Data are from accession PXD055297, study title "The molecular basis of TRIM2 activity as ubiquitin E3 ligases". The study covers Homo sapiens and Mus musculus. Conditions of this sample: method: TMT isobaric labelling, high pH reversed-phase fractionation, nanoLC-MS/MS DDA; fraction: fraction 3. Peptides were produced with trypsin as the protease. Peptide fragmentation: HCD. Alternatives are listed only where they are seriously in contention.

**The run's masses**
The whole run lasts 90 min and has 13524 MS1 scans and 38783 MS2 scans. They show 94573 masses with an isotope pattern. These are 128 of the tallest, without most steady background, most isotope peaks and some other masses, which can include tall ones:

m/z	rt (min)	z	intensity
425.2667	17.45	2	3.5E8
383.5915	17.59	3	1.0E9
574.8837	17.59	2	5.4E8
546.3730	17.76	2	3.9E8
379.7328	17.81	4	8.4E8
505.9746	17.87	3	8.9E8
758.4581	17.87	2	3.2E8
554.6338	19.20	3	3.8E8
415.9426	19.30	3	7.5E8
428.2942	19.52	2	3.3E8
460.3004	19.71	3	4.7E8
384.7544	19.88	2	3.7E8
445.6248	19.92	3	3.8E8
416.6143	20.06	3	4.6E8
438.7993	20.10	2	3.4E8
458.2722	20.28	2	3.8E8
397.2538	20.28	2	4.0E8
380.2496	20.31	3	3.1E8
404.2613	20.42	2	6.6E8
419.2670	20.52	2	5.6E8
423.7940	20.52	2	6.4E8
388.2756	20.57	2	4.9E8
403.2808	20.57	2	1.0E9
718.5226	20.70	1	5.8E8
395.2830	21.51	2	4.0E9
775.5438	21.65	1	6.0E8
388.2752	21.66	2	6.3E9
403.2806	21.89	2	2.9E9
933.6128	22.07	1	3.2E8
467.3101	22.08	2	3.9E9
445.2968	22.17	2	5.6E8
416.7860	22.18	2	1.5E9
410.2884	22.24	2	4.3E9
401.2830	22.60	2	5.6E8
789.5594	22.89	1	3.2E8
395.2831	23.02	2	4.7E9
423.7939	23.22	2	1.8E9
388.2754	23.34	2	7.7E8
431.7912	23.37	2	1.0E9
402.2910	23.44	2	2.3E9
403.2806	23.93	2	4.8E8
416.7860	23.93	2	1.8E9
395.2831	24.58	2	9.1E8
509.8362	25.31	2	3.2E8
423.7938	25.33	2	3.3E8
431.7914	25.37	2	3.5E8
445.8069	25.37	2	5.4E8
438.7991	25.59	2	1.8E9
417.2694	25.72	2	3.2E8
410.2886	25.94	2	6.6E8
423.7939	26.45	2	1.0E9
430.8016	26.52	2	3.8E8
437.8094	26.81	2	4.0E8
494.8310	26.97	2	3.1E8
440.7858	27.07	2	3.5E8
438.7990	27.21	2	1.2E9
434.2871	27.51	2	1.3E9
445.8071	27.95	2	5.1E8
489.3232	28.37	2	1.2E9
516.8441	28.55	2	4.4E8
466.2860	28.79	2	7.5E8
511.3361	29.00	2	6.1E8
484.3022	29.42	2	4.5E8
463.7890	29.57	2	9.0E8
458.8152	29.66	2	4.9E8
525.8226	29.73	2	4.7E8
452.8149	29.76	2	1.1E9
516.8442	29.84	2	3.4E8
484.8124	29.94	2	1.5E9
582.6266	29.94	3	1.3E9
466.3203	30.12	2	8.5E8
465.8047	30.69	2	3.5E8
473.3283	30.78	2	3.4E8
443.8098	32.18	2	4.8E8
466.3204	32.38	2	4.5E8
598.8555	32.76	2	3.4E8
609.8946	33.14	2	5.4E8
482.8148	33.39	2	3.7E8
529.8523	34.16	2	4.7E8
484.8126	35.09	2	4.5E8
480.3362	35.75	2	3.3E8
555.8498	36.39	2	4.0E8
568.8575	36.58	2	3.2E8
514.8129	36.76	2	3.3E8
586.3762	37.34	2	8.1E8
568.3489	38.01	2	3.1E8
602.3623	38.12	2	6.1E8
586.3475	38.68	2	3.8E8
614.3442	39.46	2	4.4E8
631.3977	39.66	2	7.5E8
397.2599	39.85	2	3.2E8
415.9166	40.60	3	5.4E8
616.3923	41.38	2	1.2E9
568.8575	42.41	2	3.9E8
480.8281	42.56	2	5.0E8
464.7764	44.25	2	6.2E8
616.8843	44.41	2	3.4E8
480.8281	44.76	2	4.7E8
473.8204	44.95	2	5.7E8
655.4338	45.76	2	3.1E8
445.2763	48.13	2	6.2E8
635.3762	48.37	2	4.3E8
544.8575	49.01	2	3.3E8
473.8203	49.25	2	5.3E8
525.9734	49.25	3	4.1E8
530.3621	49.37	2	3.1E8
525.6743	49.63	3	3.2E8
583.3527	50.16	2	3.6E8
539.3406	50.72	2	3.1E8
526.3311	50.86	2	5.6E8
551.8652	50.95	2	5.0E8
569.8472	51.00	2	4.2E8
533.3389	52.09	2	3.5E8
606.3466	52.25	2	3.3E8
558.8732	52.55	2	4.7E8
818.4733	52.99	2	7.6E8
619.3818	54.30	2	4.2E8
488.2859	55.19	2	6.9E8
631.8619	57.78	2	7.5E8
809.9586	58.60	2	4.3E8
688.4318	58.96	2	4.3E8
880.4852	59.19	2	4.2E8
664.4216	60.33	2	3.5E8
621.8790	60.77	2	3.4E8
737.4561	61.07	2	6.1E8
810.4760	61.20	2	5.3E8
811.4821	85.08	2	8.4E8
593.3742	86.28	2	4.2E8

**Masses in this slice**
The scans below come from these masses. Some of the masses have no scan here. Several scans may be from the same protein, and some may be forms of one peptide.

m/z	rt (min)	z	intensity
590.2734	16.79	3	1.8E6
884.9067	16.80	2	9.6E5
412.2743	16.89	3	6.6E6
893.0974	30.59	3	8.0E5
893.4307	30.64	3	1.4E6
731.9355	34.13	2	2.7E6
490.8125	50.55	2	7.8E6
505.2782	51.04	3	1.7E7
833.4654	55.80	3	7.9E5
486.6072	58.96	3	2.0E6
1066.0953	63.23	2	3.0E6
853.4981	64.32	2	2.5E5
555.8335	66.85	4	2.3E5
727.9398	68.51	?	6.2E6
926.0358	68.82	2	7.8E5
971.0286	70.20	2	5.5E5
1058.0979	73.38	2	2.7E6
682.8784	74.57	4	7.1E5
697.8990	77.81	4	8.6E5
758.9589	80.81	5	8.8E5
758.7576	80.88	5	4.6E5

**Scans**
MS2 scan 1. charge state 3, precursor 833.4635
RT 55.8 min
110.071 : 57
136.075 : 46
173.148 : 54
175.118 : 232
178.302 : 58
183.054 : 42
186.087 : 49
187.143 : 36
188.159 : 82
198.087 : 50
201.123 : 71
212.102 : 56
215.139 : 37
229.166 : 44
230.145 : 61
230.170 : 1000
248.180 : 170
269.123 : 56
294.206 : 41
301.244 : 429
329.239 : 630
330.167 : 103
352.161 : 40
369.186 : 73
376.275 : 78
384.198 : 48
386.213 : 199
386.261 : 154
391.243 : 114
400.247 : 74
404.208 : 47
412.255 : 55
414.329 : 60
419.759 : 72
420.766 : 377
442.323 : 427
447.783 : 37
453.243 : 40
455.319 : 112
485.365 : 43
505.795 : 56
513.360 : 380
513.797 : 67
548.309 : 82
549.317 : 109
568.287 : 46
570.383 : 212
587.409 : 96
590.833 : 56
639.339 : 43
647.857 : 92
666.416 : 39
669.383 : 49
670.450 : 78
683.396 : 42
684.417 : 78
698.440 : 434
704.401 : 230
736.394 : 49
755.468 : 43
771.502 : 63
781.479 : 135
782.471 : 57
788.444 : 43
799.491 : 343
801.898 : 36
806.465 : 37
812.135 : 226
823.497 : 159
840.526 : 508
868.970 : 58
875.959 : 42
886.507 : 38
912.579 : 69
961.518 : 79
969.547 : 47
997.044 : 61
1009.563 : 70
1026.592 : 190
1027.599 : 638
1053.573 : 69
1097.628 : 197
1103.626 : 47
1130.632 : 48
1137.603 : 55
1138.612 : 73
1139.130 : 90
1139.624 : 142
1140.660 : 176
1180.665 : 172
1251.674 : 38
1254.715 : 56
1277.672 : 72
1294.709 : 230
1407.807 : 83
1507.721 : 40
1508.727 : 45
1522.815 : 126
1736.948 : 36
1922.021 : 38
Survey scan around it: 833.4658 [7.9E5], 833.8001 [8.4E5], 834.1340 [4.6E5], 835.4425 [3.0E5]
Marked peaks:
* 175.118 = y1
* 386.213 = y3
* 840.526 = y5
* 420.766 = y5 2+
* 1026.592 = y7
* 513.797 = y7 2+
* 1097.628 = y8
* 549.317 = y8 2+
* 736.394 = y11 2+
* 329.239 = b1
* 442.323 = b2
* 513.360 = b3
* 570.383 = b4
* 698.440 = b5
* 799.491 = b6
* 912.579 = b7
* 1027.599 = b8
* 1254.715 = b10
* 369.186 = y3-NH3
* 823.497 = y5-NH3
* 412.255 = y5-NH3 2+
* 1009.563 = y7-NH3
* 1180.665 = y9-CH4SO
* 1294.709 = y10-CH4SO
* 704.401 = y11-CH4SO 2+
* 1522.815 = y12-CH4SO
* 1736.948 = y14-CH4SO
* 1922.021 = y16-CH4SO
* 781.479 = b6-H2O
* 782.471 = b6-NH3
* 301.244 = a1
* 414.329 = a2
* 485.365 = a3
* 812.135 = parent-CH4SO 3+
* 186.087 = internal GQ
* 187.143 = internal TL-CO
* 212.102 = internal PN
* 215.139 = internal TL
* 330.167 = internal TLD
* 455.319 = internal PK(tmt)
* 666.416 = internal PK(tmt)PN
* 230.170 = tag ion
Proposed peptides:
1) (tmt)-VLAGQTLDINM(ox)AGEPK(tmt)PNR 0.99

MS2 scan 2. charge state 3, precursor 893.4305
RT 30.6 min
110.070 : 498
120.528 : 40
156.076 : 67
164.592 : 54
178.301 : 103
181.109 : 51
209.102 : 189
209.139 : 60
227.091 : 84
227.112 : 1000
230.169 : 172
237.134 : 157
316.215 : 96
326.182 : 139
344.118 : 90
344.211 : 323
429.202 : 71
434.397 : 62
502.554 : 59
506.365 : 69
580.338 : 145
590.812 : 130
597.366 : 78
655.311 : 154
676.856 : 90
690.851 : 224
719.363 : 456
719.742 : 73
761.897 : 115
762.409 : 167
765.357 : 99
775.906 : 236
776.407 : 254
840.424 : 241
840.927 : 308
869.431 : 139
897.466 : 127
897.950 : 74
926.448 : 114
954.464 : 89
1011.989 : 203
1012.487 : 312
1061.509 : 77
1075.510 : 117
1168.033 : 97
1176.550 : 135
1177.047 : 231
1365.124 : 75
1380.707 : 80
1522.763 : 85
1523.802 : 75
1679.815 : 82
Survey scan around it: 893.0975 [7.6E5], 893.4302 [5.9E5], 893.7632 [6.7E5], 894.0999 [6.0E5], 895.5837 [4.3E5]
Marked peaks:
* 227.112 = y2
* 326.182 = y3
* 655.311 = y7
* 344.211 = b1
* 597.366 = b3
* 590.812 = b9 2+
* 1380.707 = b11
* 690.851 = b11 2+
* 719.363 = b12 2+
* 775.906 = b13 2+
* 840.424 = b14 2+
* 954.464 = b18 2+
* 1011.989 = b19 2+
* 1176.550 = b23 2+
* 209.102 = y2-H2O
* 580.338 = b3-NH3
* 1075.510 = b21-NH3 2+
* 1168.033 = b23-NH3 2+
* 316.215 = a1
* 209.139 = internal VH-CO
* 237.134 = internal VH
* 110.070 = H immonium
* 230.169 = tag ion
* 776.407 = b13 2+ iso1
* 840.927 = b14 2+ iso1
* 1012.487 = b19 2+ iso1
* 1177.047 = b23 2+ iso1
Proposed peptides:
1) (tmt)-NPRPPSSQSAEGLEGGGGN(deam)GSANVHA at M+1 0.90

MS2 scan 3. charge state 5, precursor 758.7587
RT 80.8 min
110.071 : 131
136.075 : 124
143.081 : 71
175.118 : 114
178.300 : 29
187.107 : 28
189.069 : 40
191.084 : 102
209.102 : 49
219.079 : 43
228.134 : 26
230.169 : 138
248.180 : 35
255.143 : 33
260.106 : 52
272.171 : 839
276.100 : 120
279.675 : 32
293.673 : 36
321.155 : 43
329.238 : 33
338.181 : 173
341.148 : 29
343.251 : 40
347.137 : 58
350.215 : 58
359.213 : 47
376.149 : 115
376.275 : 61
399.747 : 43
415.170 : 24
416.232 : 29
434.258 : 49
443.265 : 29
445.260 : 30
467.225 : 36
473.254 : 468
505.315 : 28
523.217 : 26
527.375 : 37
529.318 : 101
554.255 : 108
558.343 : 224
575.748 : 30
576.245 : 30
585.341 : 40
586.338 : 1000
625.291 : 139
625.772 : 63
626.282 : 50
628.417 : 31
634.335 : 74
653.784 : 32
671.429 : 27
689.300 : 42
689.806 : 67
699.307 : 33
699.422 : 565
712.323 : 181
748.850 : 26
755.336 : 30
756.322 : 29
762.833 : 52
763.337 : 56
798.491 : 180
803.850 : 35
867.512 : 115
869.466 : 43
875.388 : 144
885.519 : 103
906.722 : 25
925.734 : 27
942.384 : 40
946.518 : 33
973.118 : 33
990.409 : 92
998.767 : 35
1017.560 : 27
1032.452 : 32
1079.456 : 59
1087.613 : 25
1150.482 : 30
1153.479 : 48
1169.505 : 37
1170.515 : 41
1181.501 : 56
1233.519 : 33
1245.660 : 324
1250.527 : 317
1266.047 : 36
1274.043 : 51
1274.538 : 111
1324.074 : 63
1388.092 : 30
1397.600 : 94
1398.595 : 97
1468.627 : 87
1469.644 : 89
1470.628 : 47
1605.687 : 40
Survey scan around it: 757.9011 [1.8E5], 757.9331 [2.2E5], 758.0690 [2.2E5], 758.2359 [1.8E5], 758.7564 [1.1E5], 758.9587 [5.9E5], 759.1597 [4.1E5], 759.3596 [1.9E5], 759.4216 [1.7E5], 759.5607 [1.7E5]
Marked peaks:
* 175.118 = y1
* 338.181 = y2
* 467.225 = y3
* 554.255 = y4
* 625.291 = y5
* 712.323 = y6
* 875.388 = y7
* 990.409 = y8
* 1153.479 = y9
* 1250.527 = y10
* 625.772 = y10 2+
* 1397.600 = y11
* 699.307 = y11 2+
* 1468.627 = y12
* 1605.687 = y13
* 1274.043 = y21 2+
* 359.213 = b1
* 473.254 = b2
* 586.338 = b3
* 699.422 = b4
* 798.491 = b5
* 885.519 = b6
* 321.155 = y2-NH3
* 1233.519 = y10-NH3
* 867.512 = b6-H2O
* 445.260 = a2
* 558.343 = a3
* 671.429 = a4
* 187.107 = internal VS
* 189.069 = internal MG
* 191.084 = internal SM-CO
* 209.102 = internal HA
* 219.079 = internal SM
* 228.134 = internal NI
* 260.106 = internal MGA
* 276.100 = internal SMG
* 347.137 = internal SMGA
* 376.149 = internal PYD
* 415.170 = internal HNY
* 523.217 = internal FPYD
* 110.071 = H immonium
* 136.075 = Y immonium
* 230.169 = tag ion
* 1274.538 = y21 2+ iso1
* 1398.595 = y11 iso1
Proposed peptides:
1) (tmt)-ENILVSMGAVGEGFHNYHHAFPYDYSASEYR 0.99

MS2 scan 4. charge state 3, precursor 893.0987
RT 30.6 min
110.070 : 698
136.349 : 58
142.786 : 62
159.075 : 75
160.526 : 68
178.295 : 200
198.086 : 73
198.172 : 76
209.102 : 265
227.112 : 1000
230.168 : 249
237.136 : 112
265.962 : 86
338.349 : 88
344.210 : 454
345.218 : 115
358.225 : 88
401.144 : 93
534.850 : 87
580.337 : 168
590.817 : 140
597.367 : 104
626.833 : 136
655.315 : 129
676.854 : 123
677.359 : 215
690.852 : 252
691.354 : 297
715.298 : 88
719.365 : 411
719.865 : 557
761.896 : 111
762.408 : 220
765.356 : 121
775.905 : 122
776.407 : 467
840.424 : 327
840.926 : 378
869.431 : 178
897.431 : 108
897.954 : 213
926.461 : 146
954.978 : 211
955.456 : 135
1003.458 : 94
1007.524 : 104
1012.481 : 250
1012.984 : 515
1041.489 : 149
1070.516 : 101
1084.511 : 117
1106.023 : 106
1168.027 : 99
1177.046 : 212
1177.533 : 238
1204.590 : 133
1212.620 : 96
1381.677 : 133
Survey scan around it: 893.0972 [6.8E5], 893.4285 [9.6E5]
Marked peaks:
* 227.112 = y2
* 655.315 = y7
* 344.210 = b1
* 597.367 = b3
* 626.833 = b10 2+
* 1381.677 = b11
* 691.354 = b11 2+
* 719.865 = b12 2+
* 776.407 = b13 2+
* 840.926 = b14 2+
* 869.431 = b15 2+
* 897.954 = b16 2+
* 926.461 = b17 2+
* 954.978 = b18 2+
* 580.337 = b3-NH3
* 1003.458 = b19-NH3 2+
* 1168.027 = b23-NH3 2+
* 237.136 = internal VH
* 110.070 = H immonium
Proposed peptides:
1) (tmt)-NPRPPSSQ(deam)SAEGLEGGGGNGSANVHA 0.70

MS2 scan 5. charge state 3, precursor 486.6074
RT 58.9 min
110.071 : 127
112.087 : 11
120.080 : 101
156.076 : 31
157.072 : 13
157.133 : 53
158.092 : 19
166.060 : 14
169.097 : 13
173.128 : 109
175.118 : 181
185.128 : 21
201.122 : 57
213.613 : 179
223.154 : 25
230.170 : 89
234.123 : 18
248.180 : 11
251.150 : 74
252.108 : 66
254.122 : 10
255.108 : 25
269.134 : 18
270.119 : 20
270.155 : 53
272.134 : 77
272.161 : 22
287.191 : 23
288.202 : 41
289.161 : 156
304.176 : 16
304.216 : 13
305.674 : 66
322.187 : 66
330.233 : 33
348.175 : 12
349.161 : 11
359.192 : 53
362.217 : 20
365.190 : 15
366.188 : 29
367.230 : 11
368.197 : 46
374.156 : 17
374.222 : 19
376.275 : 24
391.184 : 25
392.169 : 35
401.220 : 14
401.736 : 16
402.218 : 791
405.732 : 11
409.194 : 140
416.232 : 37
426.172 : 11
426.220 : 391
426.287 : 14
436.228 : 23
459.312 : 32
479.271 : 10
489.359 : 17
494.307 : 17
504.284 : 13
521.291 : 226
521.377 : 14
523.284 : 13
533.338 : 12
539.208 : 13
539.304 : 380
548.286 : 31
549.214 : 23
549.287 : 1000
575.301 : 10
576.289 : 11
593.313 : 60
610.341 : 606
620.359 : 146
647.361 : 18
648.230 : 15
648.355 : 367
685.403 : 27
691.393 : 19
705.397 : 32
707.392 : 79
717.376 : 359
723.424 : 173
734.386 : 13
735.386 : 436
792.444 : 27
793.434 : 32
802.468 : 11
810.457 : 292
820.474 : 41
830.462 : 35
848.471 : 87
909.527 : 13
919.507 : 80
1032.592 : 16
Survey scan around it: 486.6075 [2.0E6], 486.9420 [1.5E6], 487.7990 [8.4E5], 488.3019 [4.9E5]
Marked peaks:
* 175.118 = y1
* 289.161 = y2
* 426.220 = y3
* 213.613 = y3 2+
* 539.304 = y4
* 270.155 = y4 2+
* 610.341 = y5
* 305.674 = y5 2+
* 723.424 = y6
* 362.217 = y6 2+
* 810.457 = y7
* 405.732 = y7 2+
* 909.527 = y8
* 287.191 = b1
* 402.218 = b2
* 549.287 = b3
* 648.355 = b4
* 735.386 = b5
* 848.471 = b6
* 919.507 = b7
* 1032.592 = b8
* 158.092 = y1-NH3
* 272.134 = y2-NH3
* 409.194 = y3-NH3
* 593.313 = y5-NH3
* 792.444 = y7-H2O
* 793.434 = y7-NH3
* 717.376 = b5-H2O
* 830.462 = b6-H2O
* 374.222 = a2
* 521.291 = a3
* 620.359 = a4
* 707.392 = a5
* 820.474 = a6
* 157.133 = internal LA-CO
* 173.128 = internal SL-CO
* 185.128 = internal LA
* 201.122 = internal SL
* 223.154 = internal LH-CO
* 251.150 = internal LH
* 252.108 = internal HN
* 272.161 = internal SLA
* 322.187 = internal ALH
* 365.190 = internal LHN
* 436.228 = internal ALHN
* 110.071 = H immonium
* 112.087 = R-NH3 immonium
* 120.080 = F immonium
* 230.170 = tag ion
Proposed peptides:
1) (tmt)-GDFVSLALHNR 0.99

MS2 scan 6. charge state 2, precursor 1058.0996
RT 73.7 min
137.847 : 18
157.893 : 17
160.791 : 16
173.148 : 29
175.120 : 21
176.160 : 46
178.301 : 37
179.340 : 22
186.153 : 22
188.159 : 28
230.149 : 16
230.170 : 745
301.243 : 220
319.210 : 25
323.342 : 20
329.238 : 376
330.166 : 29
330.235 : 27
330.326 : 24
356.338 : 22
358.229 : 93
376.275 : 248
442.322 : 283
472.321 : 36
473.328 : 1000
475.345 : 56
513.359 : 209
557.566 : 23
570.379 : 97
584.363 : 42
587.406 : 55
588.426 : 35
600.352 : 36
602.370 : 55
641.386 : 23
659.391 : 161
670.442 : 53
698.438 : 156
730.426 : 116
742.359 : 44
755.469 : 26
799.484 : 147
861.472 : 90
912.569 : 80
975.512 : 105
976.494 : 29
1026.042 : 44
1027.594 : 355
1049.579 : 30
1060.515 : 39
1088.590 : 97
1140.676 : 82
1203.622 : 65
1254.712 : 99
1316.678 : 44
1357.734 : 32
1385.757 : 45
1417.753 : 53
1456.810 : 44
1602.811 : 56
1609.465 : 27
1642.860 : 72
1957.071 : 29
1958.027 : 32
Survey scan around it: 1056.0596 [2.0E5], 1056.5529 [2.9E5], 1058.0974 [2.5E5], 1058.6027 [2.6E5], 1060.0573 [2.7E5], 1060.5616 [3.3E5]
Against scan 1, the neutral mass is about 383.18 Da lighter. The peaks in common include scan 1's b2, b3, b4, b5, b6, b7, b8 and b10.
Marked peaks:
* 376.275 = y1
* 473.328 = y2
* 602.370 = y3
* 659.391 = y4
* 730.426 = y5
* 861.472 = y6
* 975.512 = y7
* 1088.590 = y8
* 1203.622 = y9
* 1417.753 = y11
* 329.238 = b1
* 442.322 = b2
* 513.359 = b3
* 570.379 = b4
* 698.438 = b5
* 799.484 = b6
* 912.569 = b7
* 1027.594 = b8
* 1140.676 = b9
* 1254.712 = b10
* 1385.757 = b11
* 1456.810 = b12
* 1642.860 = b14
* 584.363 = y3-H2O
* 641.386 = y4-H2O
* 301.243 = a1
* 670.442 = a5
* 1049.579 = parent-NH3 2+
* 330.166 = internal TLD
* 230.170 = tag ion
Proposed peptides:
1) (tmt)-VLAGQTLDINMAGEPK(tmt) 0.99

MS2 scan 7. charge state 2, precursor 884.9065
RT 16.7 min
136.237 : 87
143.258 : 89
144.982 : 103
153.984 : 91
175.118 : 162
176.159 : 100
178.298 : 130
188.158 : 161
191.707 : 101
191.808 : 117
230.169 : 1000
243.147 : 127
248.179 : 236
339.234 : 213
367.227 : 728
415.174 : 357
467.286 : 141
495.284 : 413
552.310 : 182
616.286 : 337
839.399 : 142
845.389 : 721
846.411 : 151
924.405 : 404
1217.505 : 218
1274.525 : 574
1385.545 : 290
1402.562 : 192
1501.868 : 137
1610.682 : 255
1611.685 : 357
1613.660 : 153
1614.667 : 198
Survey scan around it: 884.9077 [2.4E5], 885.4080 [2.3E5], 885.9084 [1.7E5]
Marked peaks:
* 175.118 = y1
* 616.286 = y5
* 845.389 = y7
* 1217.505 = y10
* 1274.525 = y11
* 1402.562 = y12
* 367.227 = b1
* 495.284 = b2
* 552.310 = b3
* 924.405 = b6
* 415.174 = y3-NH3
* 1385.545 = y12-NH3
* 339.234 = a1
* 467.286 = a2
* 230.169 = tag ion
Proposed peptides:
1) (tmt)-HQGPC(cam)DQTPSPC(cam)R 0.99

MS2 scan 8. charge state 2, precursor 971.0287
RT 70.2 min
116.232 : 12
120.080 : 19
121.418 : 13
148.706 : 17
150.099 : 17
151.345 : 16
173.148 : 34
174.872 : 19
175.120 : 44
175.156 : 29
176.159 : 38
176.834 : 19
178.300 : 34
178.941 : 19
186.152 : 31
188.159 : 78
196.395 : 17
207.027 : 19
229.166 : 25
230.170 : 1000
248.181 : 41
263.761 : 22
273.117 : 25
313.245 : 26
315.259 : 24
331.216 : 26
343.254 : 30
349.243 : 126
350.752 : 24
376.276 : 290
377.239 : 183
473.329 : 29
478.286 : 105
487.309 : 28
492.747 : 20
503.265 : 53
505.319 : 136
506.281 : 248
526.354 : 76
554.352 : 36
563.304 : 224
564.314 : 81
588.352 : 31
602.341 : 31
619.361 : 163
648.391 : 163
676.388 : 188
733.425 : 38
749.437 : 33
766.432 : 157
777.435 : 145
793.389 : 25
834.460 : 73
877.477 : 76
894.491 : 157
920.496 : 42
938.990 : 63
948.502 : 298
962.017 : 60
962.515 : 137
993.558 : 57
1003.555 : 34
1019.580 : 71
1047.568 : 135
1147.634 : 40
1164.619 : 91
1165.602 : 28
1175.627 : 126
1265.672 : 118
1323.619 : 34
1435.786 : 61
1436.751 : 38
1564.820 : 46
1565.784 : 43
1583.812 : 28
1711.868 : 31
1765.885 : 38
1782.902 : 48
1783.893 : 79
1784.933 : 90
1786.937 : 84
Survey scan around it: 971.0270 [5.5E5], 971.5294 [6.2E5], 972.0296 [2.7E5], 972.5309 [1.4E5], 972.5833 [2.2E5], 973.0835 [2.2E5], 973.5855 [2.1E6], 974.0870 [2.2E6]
Marked peaks:
* 376.276 = y1
* 505.319 = y2
* 619.361 = y3
* 766.432 = y4
* 894.491 = y5
* 993.558 = y6
* 1164.619 = y8
* 1265.672 = y9
* 1435.786 = y11
* 1564.820 = y12
* 377.239 = b1
* 506.281 = b2
* 563.304 = b3
* 676.388 = b4
* 777.435 = b5
* 834.460 = b6
* 948.502 = b7
* 1047.568 = b8
* 1175.627 = b9
* 1436.751 = b11
* 1565.784 = b12
* 487.309 = y2-H2O
* 602.341 = y3-NH3
* 349.243 = a1
* 478.286 = a2
* 648.391 = a4
* 749.437 = a5
* 1019.580 = a8
* 1147.634 = a9
* 962.017 = parent-H2O 2+
* 962.515 = parent-NH3 2+
* 120.080 = F immonium
* 230.170 = tag ion
Proposed peptides:
1) (tmt)-FEGLTGNVQFNEK(tmt) 0.99

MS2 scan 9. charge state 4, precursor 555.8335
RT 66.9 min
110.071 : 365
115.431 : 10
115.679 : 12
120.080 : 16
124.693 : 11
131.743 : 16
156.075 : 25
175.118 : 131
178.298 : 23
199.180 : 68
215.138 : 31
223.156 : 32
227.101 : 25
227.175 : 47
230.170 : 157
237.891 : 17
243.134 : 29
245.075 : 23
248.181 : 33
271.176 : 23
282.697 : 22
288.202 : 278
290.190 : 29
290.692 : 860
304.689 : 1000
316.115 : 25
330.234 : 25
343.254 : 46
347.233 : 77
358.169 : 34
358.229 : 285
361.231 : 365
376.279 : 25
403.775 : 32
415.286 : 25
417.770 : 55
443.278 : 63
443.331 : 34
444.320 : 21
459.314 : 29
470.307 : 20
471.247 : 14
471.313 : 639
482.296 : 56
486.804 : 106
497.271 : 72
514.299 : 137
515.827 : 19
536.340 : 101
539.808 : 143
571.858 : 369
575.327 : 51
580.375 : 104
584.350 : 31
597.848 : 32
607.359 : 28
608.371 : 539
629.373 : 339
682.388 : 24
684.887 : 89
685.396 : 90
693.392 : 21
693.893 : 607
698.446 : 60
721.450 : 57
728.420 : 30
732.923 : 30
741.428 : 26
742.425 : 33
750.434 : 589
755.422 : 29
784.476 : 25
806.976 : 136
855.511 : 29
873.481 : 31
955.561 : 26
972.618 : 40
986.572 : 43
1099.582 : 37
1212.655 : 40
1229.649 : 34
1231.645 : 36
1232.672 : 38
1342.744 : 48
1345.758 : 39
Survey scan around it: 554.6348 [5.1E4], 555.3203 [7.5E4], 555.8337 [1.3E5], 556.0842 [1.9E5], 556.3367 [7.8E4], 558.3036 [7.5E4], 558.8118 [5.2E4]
Marked peaks:
* 175.118 = y1
* 288.202 = y2
* 514.299 = y4
* 486.804 = y6 2+
* 536.340 = y7 2+
* 571.858 = y8 2+
* 629.373 = y9 2+
* 693.893 = y10 2+
* 750.434 = y11 2+
* 806.976 = y12 2+
* 358.229 = b1
* 471.313 = b2
* 608.371 = b3
* 304.689 = b3 2+
* 721.450 = b4
* 361.231 = b4 2+
* 417.770 = b5 2+
* 482.296 = b6 2+
* 539.808 = b7 2+
* 575.327 = b8 2+
* 271.176 = y2-NH3
* 497.271 = y4-NH3
* 684.887 = y10-H2O 2+
* 741.428 = y11-H2O 2+
* 330.234 = a1
* 580.375 = a3
* 199.180 = internal LL-CO
* 215.138 = internal LE-CO
* 227.101 = internal PE
* 227.175 = internal LL
* 243.134 = internal LE
* 245.075 = internal ED
* 316.115 = internal EDA
* 459.314 = internal TK(tmt)
* 471.247 = internal LLED
* 110.071 = H immonium
* 230.170 = tag ion
Proposed peptides:
1) (tmt)-QLHLLEDAVTK(tmt)PELR 0.99

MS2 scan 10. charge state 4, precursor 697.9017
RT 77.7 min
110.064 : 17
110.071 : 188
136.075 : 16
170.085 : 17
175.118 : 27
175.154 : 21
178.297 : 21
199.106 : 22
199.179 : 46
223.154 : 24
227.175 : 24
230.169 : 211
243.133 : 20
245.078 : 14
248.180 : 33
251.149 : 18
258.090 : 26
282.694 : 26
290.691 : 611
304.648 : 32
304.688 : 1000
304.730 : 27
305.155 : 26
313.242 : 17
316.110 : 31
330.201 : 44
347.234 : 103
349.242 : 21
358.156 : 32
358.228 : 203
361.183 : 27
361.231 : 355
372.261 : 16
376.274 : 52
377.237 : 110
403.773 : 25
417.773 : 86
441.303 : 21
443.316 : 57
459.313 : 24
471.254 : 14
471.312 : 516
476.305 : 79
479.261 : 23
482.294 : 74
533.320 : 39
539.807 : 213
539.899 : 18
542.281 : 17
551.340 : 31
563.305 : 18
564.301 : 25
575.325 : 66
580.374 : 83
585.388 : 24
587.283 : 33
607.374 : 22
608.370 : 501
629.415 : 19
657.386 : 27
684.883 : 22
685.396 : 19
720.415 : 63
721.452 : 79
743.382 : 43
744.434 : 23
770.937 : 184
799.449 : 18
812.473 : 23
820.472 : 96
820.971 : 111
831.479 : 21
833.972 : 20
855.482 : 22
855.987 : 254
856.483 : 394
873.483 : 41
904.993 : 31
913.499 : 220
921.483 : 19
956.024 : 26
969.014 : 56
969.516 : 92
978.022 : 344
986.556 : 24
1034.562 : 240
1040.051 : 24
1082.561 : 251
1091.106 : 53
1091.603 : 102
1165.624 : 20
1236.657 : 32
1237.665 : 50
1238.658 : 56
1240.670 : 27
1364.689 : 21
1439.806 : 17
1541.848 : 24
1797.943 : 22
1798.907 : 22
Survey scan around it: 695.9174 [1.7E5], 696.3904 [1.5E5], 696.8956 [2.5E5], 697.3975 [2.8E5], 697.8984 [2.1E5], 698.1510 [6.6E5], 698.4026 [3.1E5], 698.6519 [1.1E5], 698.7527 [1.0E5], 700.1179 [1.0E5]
Against scan 9, this peptide measures about 568.27 Da heavier. The peaks in common include scan 9's b3, b3 2+, b4, b4 2+, b5 2+, b6 2+, b7 2+ and b8 2+. Moved by the same mass, divided by the ion's charge: that scan's y1 to 743.382 (y6 here), y4 to 1082.561 (y9 here), y6 2+ to 770.937 (y11 2+ here), y7 2+ to 820.472 (y12 2+ here), y8 2+ to 855.987 (y13 2+ here).
Marked peaks:
* 330.201 = y3
* 587.283 = y5
* 743.382 = y6
* 1082.561 = y9
* 1439.806 = y10
* 720.415 = y10 2+
* 770.937 = y11 2+
* 820.472 = y12 2+
* 855.987 = y13 2+
* 913.499 = y14 2+
* 978.022 = y15 2+
* 1034.562 = y16 2+
* 1091.106 = y17 2+
* 358.228 = b1
* 471.312 = b2
* 608.370 = b3
* 304.688 = b3 2+
* 721.452 = b4
* 361.231 = b4 2+
* 417.773 = b5 2+
* 482.294 = b6 2+
* 539.807 = b7 2+
* 575.325 = b8 2+
* 904.993 = y14-NH3 2+
* 969.014 = y15-H2O 2+
* 969.516 = y15-NH3 2+
* 443.316 = a2
* 580.374 = a3
* 199.106 = internal PT
* 199.179 = internal LL-CO
* 223.154 = internal LH-CO
* 227.175 = internal LL
* 243.133 = internal LE
* 245.078 = internal ED
* 251.149 = internal LH
* 258.090 = internal PC(cam)
* 441.303 = internal TK(tmt)-H2O
* 459.313 = internal TK(tmt)
* 629.415 = internal AVTK(tmt)
* 110.071 = H immonium
* 230.169 = tag ion
* 820.971 = y12 2+ iso1
* 856.483 = y13 2+ iso1
* 1091.603 = y17 2+ iso1
Proposed peptides:
1) (tmt)-QLHLLEDAVTK(tmt)PELRPC(cam)PTL 0.99

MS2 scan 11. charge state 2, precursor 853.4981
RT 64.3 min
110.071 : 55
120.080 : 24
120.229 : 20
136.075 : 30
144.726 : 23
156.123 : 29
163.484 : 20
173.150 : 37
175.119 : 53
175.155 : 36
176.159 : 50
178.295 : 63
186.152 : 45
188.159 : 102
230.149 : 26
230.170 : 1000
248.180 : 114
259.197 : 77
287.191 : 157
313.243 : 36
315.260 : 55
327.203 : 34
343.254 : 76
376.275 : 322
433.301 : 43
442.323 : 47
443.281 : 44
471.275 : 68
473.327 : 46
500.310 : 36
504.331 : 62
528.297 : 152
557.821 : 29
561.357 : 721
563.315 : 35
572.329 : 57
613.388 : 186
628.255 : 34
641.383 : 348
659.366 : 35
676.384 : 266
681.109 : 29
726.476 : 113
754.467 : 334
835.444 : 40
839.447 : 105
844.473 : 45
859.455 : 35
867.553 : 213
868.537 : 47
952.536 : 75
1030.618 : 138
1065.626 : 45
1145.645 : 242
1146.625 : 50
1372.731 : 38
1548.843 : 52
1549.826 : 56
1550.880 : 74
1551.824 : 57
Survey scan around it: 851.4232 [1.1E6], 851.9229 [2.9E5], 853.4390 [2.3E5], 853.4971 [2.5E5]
Marked peaks:
* 376.275 = y1
* 504.331 = y2
* 561.357 = y3
* 676.384 = y4
* 839.447 = y5
* 952.536 = y6
* 1065.626 = y7
* 287.191 = b1
* 471.275 = b3
* 528.297 = b4
* 641.383 = b5
* 754.467 = b6
* 867.553 = b7
* 1030.618 = b8
* 1145.645 = b9
* 659.366 = y4-NH3
* 259.197 = a1
* 443.281 = a3
* 613.388 = a5
* 726.476 = a6
* 136.075 = Y immonium
* 230.170 = tag ion
Proposed peptides:
1) (tmt)-GPSGLLLYN(deam)GQK(tmt) 0.99

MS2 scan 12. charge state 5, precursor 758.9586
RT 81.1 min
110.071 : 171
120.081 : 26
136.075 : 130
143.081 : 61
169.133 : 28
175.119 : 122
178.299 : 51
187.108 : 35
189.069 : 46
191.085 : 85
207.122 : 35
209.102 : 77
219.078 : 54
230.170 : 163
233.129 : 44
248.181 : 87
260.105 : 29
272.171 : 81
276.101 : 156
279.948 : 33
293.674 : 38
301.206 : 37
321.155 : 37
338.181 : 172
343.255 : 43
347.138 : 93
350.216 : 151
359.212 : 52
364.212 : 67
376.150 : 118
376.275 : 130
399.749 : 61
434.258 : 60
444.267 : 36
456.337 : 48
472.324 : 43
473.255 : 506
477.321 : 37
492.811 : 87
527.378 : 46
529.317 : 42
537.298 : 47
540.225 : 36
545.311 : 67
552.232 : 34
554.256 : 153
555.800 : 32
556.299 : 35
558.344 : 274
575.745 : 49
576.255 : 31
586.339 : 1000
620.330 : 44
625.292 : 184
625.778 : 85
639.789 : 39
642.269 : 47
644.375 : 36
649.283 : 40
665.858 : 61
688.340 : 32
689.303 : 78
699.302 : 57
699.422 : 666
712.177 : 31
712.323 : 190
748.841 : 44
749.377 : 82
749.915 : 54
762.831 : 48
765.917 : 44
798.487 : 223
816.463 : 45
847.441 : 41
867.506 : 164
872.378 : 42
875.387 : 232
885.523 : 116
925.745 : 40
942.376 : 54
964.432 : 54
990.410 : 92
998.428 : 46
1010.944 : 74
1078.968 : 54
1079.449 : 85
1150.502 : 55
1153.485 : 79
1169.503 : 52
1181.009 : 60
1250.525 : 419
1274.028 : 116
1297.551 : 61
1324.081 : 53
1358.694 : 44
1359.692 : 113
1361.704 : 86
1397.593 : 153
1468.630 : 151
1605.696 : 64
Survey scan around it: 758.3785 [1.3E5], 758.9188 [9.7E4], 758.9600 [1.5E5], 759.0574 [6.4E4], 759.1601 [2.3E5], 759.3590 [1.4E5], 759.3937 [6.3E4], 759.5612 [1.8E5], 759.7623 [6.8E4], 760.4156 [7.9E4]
Marked peaks:
* 175.119 = y1
* 338.181 = y2
* 554.256 = y4
* 625.292 = y5
* 712.323 = y6
* 875.387 = y7
* 990.410 = y8
* 1153.485 = y9
* 1250.525 = y10
* 1397.593 = y11
* 699.302 = y11 2+
* 1468.630 = y12
* 1605.696 = y13
* 1078.968 = y17 2+
* 1181.009 = y19 2+
* 1274.028 = y21 2+
* 359.212 = b1
* 473.255 = b2
* 586.339 = b3
* 699.422 = b4
* 798.487 = b5
* 885.523 = b6
* 321.155 = y2-NH3
* 867.506 = b6-H2O
* 558.344 = a3
* 187.108 = internal VS
* 189.069 = internal MG
* 191.085 = internal SM-CO
* 209.102 = internal HA
* 219.078 = internal SM
* 260.105 = internal MGA
* 276.101 = internal SMG
* 347.138 = internal SMGA
* 376.150 = internal PYD
* 552.232 = internal HNYH
* 110.071 = H immonium
* 120.081 = F immonium
* 136.075 = Y immonium
* 230.170 = tag ion
Proposed peptides:
1) (tmt)-ENILVSMGAVGEGFHNYHHAFPYDYSASEYR at M+1 0.99

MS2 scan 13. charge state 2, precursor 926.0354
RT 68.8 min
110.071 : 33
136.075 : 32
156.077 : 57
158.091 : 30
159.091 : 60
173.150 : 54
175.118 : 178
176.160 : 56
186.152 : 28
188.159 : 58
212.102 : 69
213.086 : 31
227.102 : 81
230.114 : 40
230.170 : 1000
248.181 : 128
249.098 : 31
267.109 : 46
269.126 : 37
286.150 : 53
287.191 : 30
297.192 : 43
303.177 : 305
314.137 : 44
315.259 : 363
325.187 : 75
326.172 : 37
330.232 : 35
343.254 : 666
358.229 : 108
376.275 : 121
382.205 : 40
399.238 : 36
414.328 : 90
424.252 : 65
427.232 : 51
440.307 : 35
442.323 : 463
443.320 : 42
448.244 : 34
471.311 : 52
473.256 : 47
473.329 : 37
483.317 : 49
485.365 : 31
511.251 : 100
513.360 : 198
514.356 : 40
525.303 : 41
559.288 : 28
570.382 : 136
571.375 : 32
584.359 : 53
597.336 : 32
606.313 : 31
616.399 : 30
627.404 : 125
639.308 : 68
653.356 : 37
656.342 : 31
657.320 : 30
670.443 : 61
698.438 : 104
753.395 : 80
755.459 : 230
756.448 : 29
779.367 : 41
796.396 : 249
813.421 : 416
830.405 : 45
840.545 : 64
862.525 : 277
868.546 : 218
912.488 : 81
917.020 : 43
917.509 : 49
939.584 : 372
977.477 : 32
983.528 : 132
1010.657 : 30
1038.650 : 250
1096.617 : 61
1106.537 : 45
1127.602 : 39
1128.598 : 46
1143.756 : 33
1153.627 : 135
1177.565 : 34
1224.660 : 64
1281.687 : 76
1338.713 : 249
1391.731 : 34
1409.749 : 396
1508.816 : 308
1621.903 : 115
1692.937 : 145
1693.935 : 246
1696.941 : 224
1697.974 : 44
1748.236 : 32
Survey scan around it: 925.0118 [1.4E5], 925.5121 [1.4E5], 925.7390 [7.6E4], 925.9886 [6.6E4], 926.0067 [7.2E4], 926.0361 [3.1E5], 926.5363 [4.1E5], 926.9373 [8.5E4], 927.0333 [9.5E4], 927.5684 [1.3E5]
Marked peaks:
* 175.118 = y1
* 303.177 = y2
* 813.421 = y8
* 912.488 = y9
* 983.528 = y10
* 1096.617 = y11
* 1153.627 = y12
* 1224.660 = y13
* 1281.687 = y14
* 1338.713 = y15
* 1409.749 = y16
* 1508.816 = y17
* 343.254 = b1
* 442.323 = b2
* 513.360 = b3
* 570.382 = b4
* 627.404 = b5
* 698.438 = b6
* 755.459 = b7
* 868.546 = b8
* 939.584 = b9
* 1038.650 = b10
* 158.091 = y1-NH3
* 286.150 = y2-NH3
* 796.396 = y8-NH3
* 1391.731 = y16-H2O
* 315.259 = a1
* 414.328 = a2
* 485.365 = a3
* 670.443 = a6
* 840.545 = a8
* 1010.657 = a10
* 212.102 = internal PGG
* 325.187 = internal AVPG
* 382.205 = internal PGGLG
* 511.251 = internal PGGLGE
* 230.170 = tag ion
Proposed peptides:
1) (tmt)-LVAGGAGLAVPGGLGEQR 0.99

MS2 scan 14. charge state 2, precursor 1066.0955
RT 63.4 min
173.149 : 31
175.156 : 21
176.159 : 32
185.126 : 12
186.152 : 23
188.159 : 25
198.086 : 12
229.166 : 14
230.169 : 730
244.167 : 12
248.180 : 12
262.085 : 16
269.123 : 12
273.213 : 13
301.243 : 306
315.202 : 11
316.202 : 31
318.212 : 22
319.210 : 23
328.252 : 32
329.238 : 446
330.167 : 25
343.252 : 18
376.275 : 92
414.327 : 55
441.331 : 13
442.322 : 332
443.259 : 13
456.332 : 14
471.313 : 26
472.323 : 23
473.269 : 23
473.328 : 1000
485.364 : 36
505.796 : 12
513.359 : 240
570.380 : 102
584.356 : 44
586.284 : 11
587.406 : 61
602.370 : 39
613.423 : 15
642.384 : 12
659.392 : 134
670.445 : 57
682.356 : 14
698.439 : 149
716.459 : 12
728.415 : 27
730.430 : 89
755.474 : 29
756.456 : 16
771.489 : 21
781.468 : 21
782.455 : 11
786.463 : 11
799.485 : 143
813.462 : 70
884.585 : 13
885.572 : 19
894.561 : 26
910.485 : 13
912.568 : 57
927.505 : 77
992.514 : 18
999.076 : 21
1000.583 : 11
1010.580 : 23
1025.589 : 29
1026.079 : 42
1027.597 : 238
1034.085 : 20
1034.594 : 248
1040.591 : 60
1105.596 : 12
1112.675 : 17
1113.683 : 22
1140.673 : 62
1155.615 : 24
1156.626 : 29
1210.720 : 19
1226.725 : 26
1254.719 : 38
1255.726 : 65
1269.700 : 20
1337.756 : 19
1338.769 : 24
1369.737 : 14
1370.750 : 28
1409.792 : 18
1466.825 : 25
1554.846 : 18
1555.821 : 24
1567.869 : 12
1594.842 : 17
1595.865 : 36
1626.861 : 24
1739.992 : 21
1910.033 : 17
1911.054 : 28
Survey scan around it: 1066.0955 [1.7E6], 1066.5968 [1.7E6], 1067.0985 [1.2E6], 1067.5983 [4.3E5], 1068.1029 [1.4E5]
Relative to scan 6, the neutral mass is about 15.99 Da heavier. Recurring here: that scan's b8, b9, b10, y1, y2, y3, y4 and y5.
Marked peaks:
* 376.275 = y1
* 473.328 = y2
* 602.370 = y3
* 659.392 = y4
* 730.430 = y5
* 329.238 = b1
* 442.322 = b2
* 513.359 = b3
* 570.380 = b4
* 698.439 = b5
* 799.485 = b6
* 912.568 = b7
* 1027.597 = b8
* 1140.673 = b9
* 1254.719 = b10
* 584.356 = y3-H2O
* 813.462 = y6-CH4SO
* 927.505 = y7-CH4SO
* 1040.591 = y8-CH4SO
* 1155.615 = y9-CH4SO
* 781.468 = b6-H2O
* 782.455 = b6-NH3
* 894.561 = b7-H2O
* 1010.580 = b8-NH3
* 1337.756 = b11-CH4SO
* 301.243 = a1
* 414.327 = a2
* 485.364 = a3
* 670.445 = a5
* 771.489 = a6
* 1226.725 = a10
* 185.126 = internal LA
* 262.085 = internal NM(ox)
* 330.167 = internal TLD
* 230.169 = tag ion
* 1156.626 = y9-CH4SO iso1
* 1338.769 = b11-CH4SO iso1
Proposed peptides:
1) (tmt)-VLAGQTLDINM(ox)AGEPK(tmt) 0.99

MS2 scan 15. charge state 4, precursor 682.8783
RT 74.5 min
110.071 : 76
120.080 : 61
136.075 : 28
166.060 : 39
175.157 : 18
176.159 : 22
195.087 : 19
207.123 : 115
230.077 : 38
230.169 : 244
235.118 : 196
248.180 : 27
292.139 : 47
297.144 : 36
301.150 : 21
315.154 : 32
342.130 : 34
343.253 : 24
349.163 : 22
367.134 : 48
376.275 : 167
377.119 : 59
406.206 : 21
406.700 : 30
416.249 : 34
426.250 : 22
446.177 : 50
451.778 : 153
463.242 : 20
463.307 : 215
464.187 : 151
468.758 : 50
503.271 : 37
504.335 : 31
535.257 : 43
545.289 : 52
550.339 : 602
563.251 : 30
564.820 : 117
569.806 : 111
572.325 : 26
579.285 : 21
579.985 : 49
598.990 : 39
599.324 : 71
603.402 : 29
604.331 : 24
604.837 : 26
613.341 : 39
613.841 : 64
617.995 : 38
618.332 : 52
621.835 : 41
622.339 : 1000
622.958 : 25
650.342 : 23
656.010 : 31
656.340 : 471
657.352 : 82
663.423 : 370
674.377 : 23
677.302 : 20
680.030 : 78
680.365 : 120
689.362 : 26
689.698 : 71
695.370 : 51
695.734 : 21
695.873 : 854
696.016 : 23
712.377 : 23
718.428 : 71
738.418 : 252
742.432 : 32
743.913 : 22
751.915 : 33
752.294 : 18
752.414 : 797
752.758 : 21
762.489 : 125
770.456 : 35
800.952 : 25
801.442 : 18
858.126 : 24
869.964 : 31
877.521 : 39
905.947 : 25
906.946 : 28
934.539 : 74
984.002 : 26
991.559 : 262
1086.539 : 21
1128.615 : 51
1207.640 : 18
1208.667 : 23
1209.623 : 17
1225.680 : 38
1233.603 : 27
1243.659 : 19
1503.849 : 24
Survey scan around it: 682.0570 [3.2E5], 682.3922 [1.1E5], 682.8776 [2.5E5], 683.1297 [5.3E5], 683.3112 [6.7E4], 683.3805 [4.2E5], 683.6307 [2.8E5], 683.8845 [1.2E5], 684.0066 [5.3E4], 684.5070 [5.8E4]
Marked peaks:
* 376.275 = y1
* 463.307 = y2
* 550.339 = y3
* 663.423 = y4
* 762.489 = y5
* 877.521 = y6
* 934.539 = y7
* 991.559 = y8
* 1128.615 = y9
* 1225.680 = y10
* 613.341 = y10 2+
* 416.249 = b1
* 545.289 = b2
* 451.778 = b3 2+
* 564.820 = b5 2+
* 1243.659 = b6
* 622.339 = b6 2+
* 695.873 = b7 2+
* 752.414 = b8 2+
* 579.985 = b10 3+
* 598.990 = b11 3+
* 617.995 = b12 3+
* 984.002 = b13 2+
* 656.340 = b13 3+
* 689.362 = b14 3+
* 604.331 = y10-H2O 2+
* 195.087 = internal HG
* 207.123 = internal PH-CO
* 230.077 = internal GGD
* 235.118 = internal PH
* 292.139 = internal PHG
* 342.130 = internal PED
* 349.163 = internal PHGG
* 367.134 = internal HGGD
* 464.187 = internal PHGGD
* 110.071 = H immonium
* 120.080 = F immonium
* 230.169 = tag ion
* 599.324 = b11 3+ iso1
* 604.837 = y10-H2O 2+ iso1
* 618.332 = b12 3+ iso1
Proposed peptides:
1) (tmt)-WEK(tmt)PEDFIPHGGDVLSSK(tmt) 0.99

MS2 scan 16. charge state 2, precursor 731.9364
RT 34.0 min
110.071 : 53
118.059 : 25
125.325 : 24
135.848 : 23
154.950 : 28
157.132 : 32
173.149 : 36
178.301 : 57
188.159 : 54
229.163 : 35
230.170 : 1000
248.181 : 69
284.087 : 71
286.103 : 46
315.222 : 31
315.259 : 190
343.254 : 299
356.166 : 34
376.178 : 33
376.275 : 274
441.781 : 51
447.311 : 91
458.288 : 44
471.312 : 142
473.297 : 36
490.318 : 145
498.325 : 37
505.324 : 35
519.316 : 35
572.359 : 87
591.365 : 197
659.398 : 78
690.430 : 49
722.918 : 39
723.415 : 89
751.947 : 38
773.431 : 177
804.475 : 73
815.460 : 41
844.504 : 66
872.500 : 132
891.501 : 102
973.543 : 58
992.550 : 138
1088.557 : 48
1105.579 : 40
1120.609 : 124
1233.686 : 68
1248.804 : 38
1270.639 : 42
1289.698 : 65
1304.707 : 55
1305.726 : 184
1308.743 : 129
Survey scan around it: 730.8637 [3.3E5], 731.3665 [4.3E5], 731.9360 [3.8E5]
Marked peaks:
* 376.275 = y1
* 490.318 = y2
* 591.365 = y3
* 690.430 = y4
* 804.475 = y5
* 891.501 = y6
* 992.550 = y7
* 1120.609 = y8
* 343.254 = b1
* 471.312 = b2
* 572.359 = b3
* 659.398 = b4
* 773.431 = b5
* 872.500 = b6
* 973.543 = b7
* 473.297 = y2-NH3
* 315.259 = a1
* 844.504 = a6
* 722.918 = parent-H2O 2+
* 723.415 = parent-NH3 2+
* 230.170 = tag ion
Proposed peptides:
1) (tmt)-IQTSNVTNK(tmt) 0.99

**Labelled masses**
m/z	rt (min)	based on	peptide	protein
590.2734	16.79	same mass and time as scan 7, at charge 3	(tmt)-HQGPC(cam)DQTPSPC(cam)R	Agrn
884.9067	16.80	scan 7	(tmt)-HQGPC(cam)DQTPSPC(cam)R	Agrn
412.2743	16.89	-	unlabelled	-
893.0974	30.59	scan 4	(tmt)-NPRPPSSQ(deam)SAEGLEGGGGNGSANVHA (uncertain)	Pkd2, if the peptide is right
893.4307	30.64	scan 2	(tmt)-NPRPPSSQSAEGLEGGGGN(deam)GSANVHA at M+1	Pkd2
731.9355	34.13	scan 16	(tmt)-IQTSNVTNK(tmt)	Raly
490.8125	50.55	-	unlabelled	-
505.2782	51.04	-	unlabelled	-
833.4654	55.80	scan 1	(tmt)-VLAGQTLDINM(ox)AGEPK(tmt)PNR	Raly
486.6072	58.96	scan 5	(tmt)-GDFVSLALHNR	Agrn
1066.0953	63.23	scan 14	(tmt)-VLAGQTLDINM(ox)AGEPK(tmt)	Raly
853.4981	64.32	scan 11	(tmt)-GPSGLLLYN(deam)GQK(tmt)	Agrn
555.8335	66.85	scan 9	(tmt)-QLHLLEDAVTK(tmt)PELR	Agrn
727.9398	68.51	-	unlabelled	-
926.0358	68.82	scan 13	(tmt)-LVAGGAGLAVPGGLGEQR	Pkd2
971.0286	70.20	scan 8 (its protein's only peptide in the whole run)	(tmt)-FEGLTGNVQFNEK(tmt)	Gria1 (rests on one peptide)
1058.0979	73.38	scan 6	(tmt)-VLAGQTLDINMAGEPK(tmt)	Raly
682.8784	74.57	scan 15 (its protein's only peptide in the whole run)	(tmt)-WEK(tmt)PEDFIPHGGDVLSSK(tmt)	Wbp4 (rests on one peptide)
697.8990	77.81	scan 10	(tmt)-QLHLLEDAVTK(tmt)PELRPC(cam)PTL	Agrn
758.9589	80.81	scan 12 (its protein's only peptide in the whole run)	(tmt)-ENILVSMGAVGEGFHNYHHAFPYDYSASEYR at M+1	Scd2 (rests on one peptide)
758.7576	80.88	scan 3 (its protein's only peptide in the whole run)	(tmt)-ENILVSMGAVGEGFHNYHHAFPYDYSASEYR	Scd2 (rests on one peptide)

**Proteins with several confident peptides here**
- Scans 1, 6, 14 and 16: 3 peptides of RNA-binding protein Raly (Raly, Q64012). These scans cover residues 5-13 and 79-97 of its 312 residues.
- Scans 2 and 13: 2 peptides of Polycystin-2 (Pkd2, O35245). These scans cover residues 29-46 and 941-966 of its 966 residues. Scan 4 may belong here too.
- Scans 5, 7, 9, 10 and 11: 5 peptides of Agrin (Agrn, A2ASQ1). These scans cover residues 352-364, 1554-1565, 1570-1580 and 1931-1950 of its 1950 residues.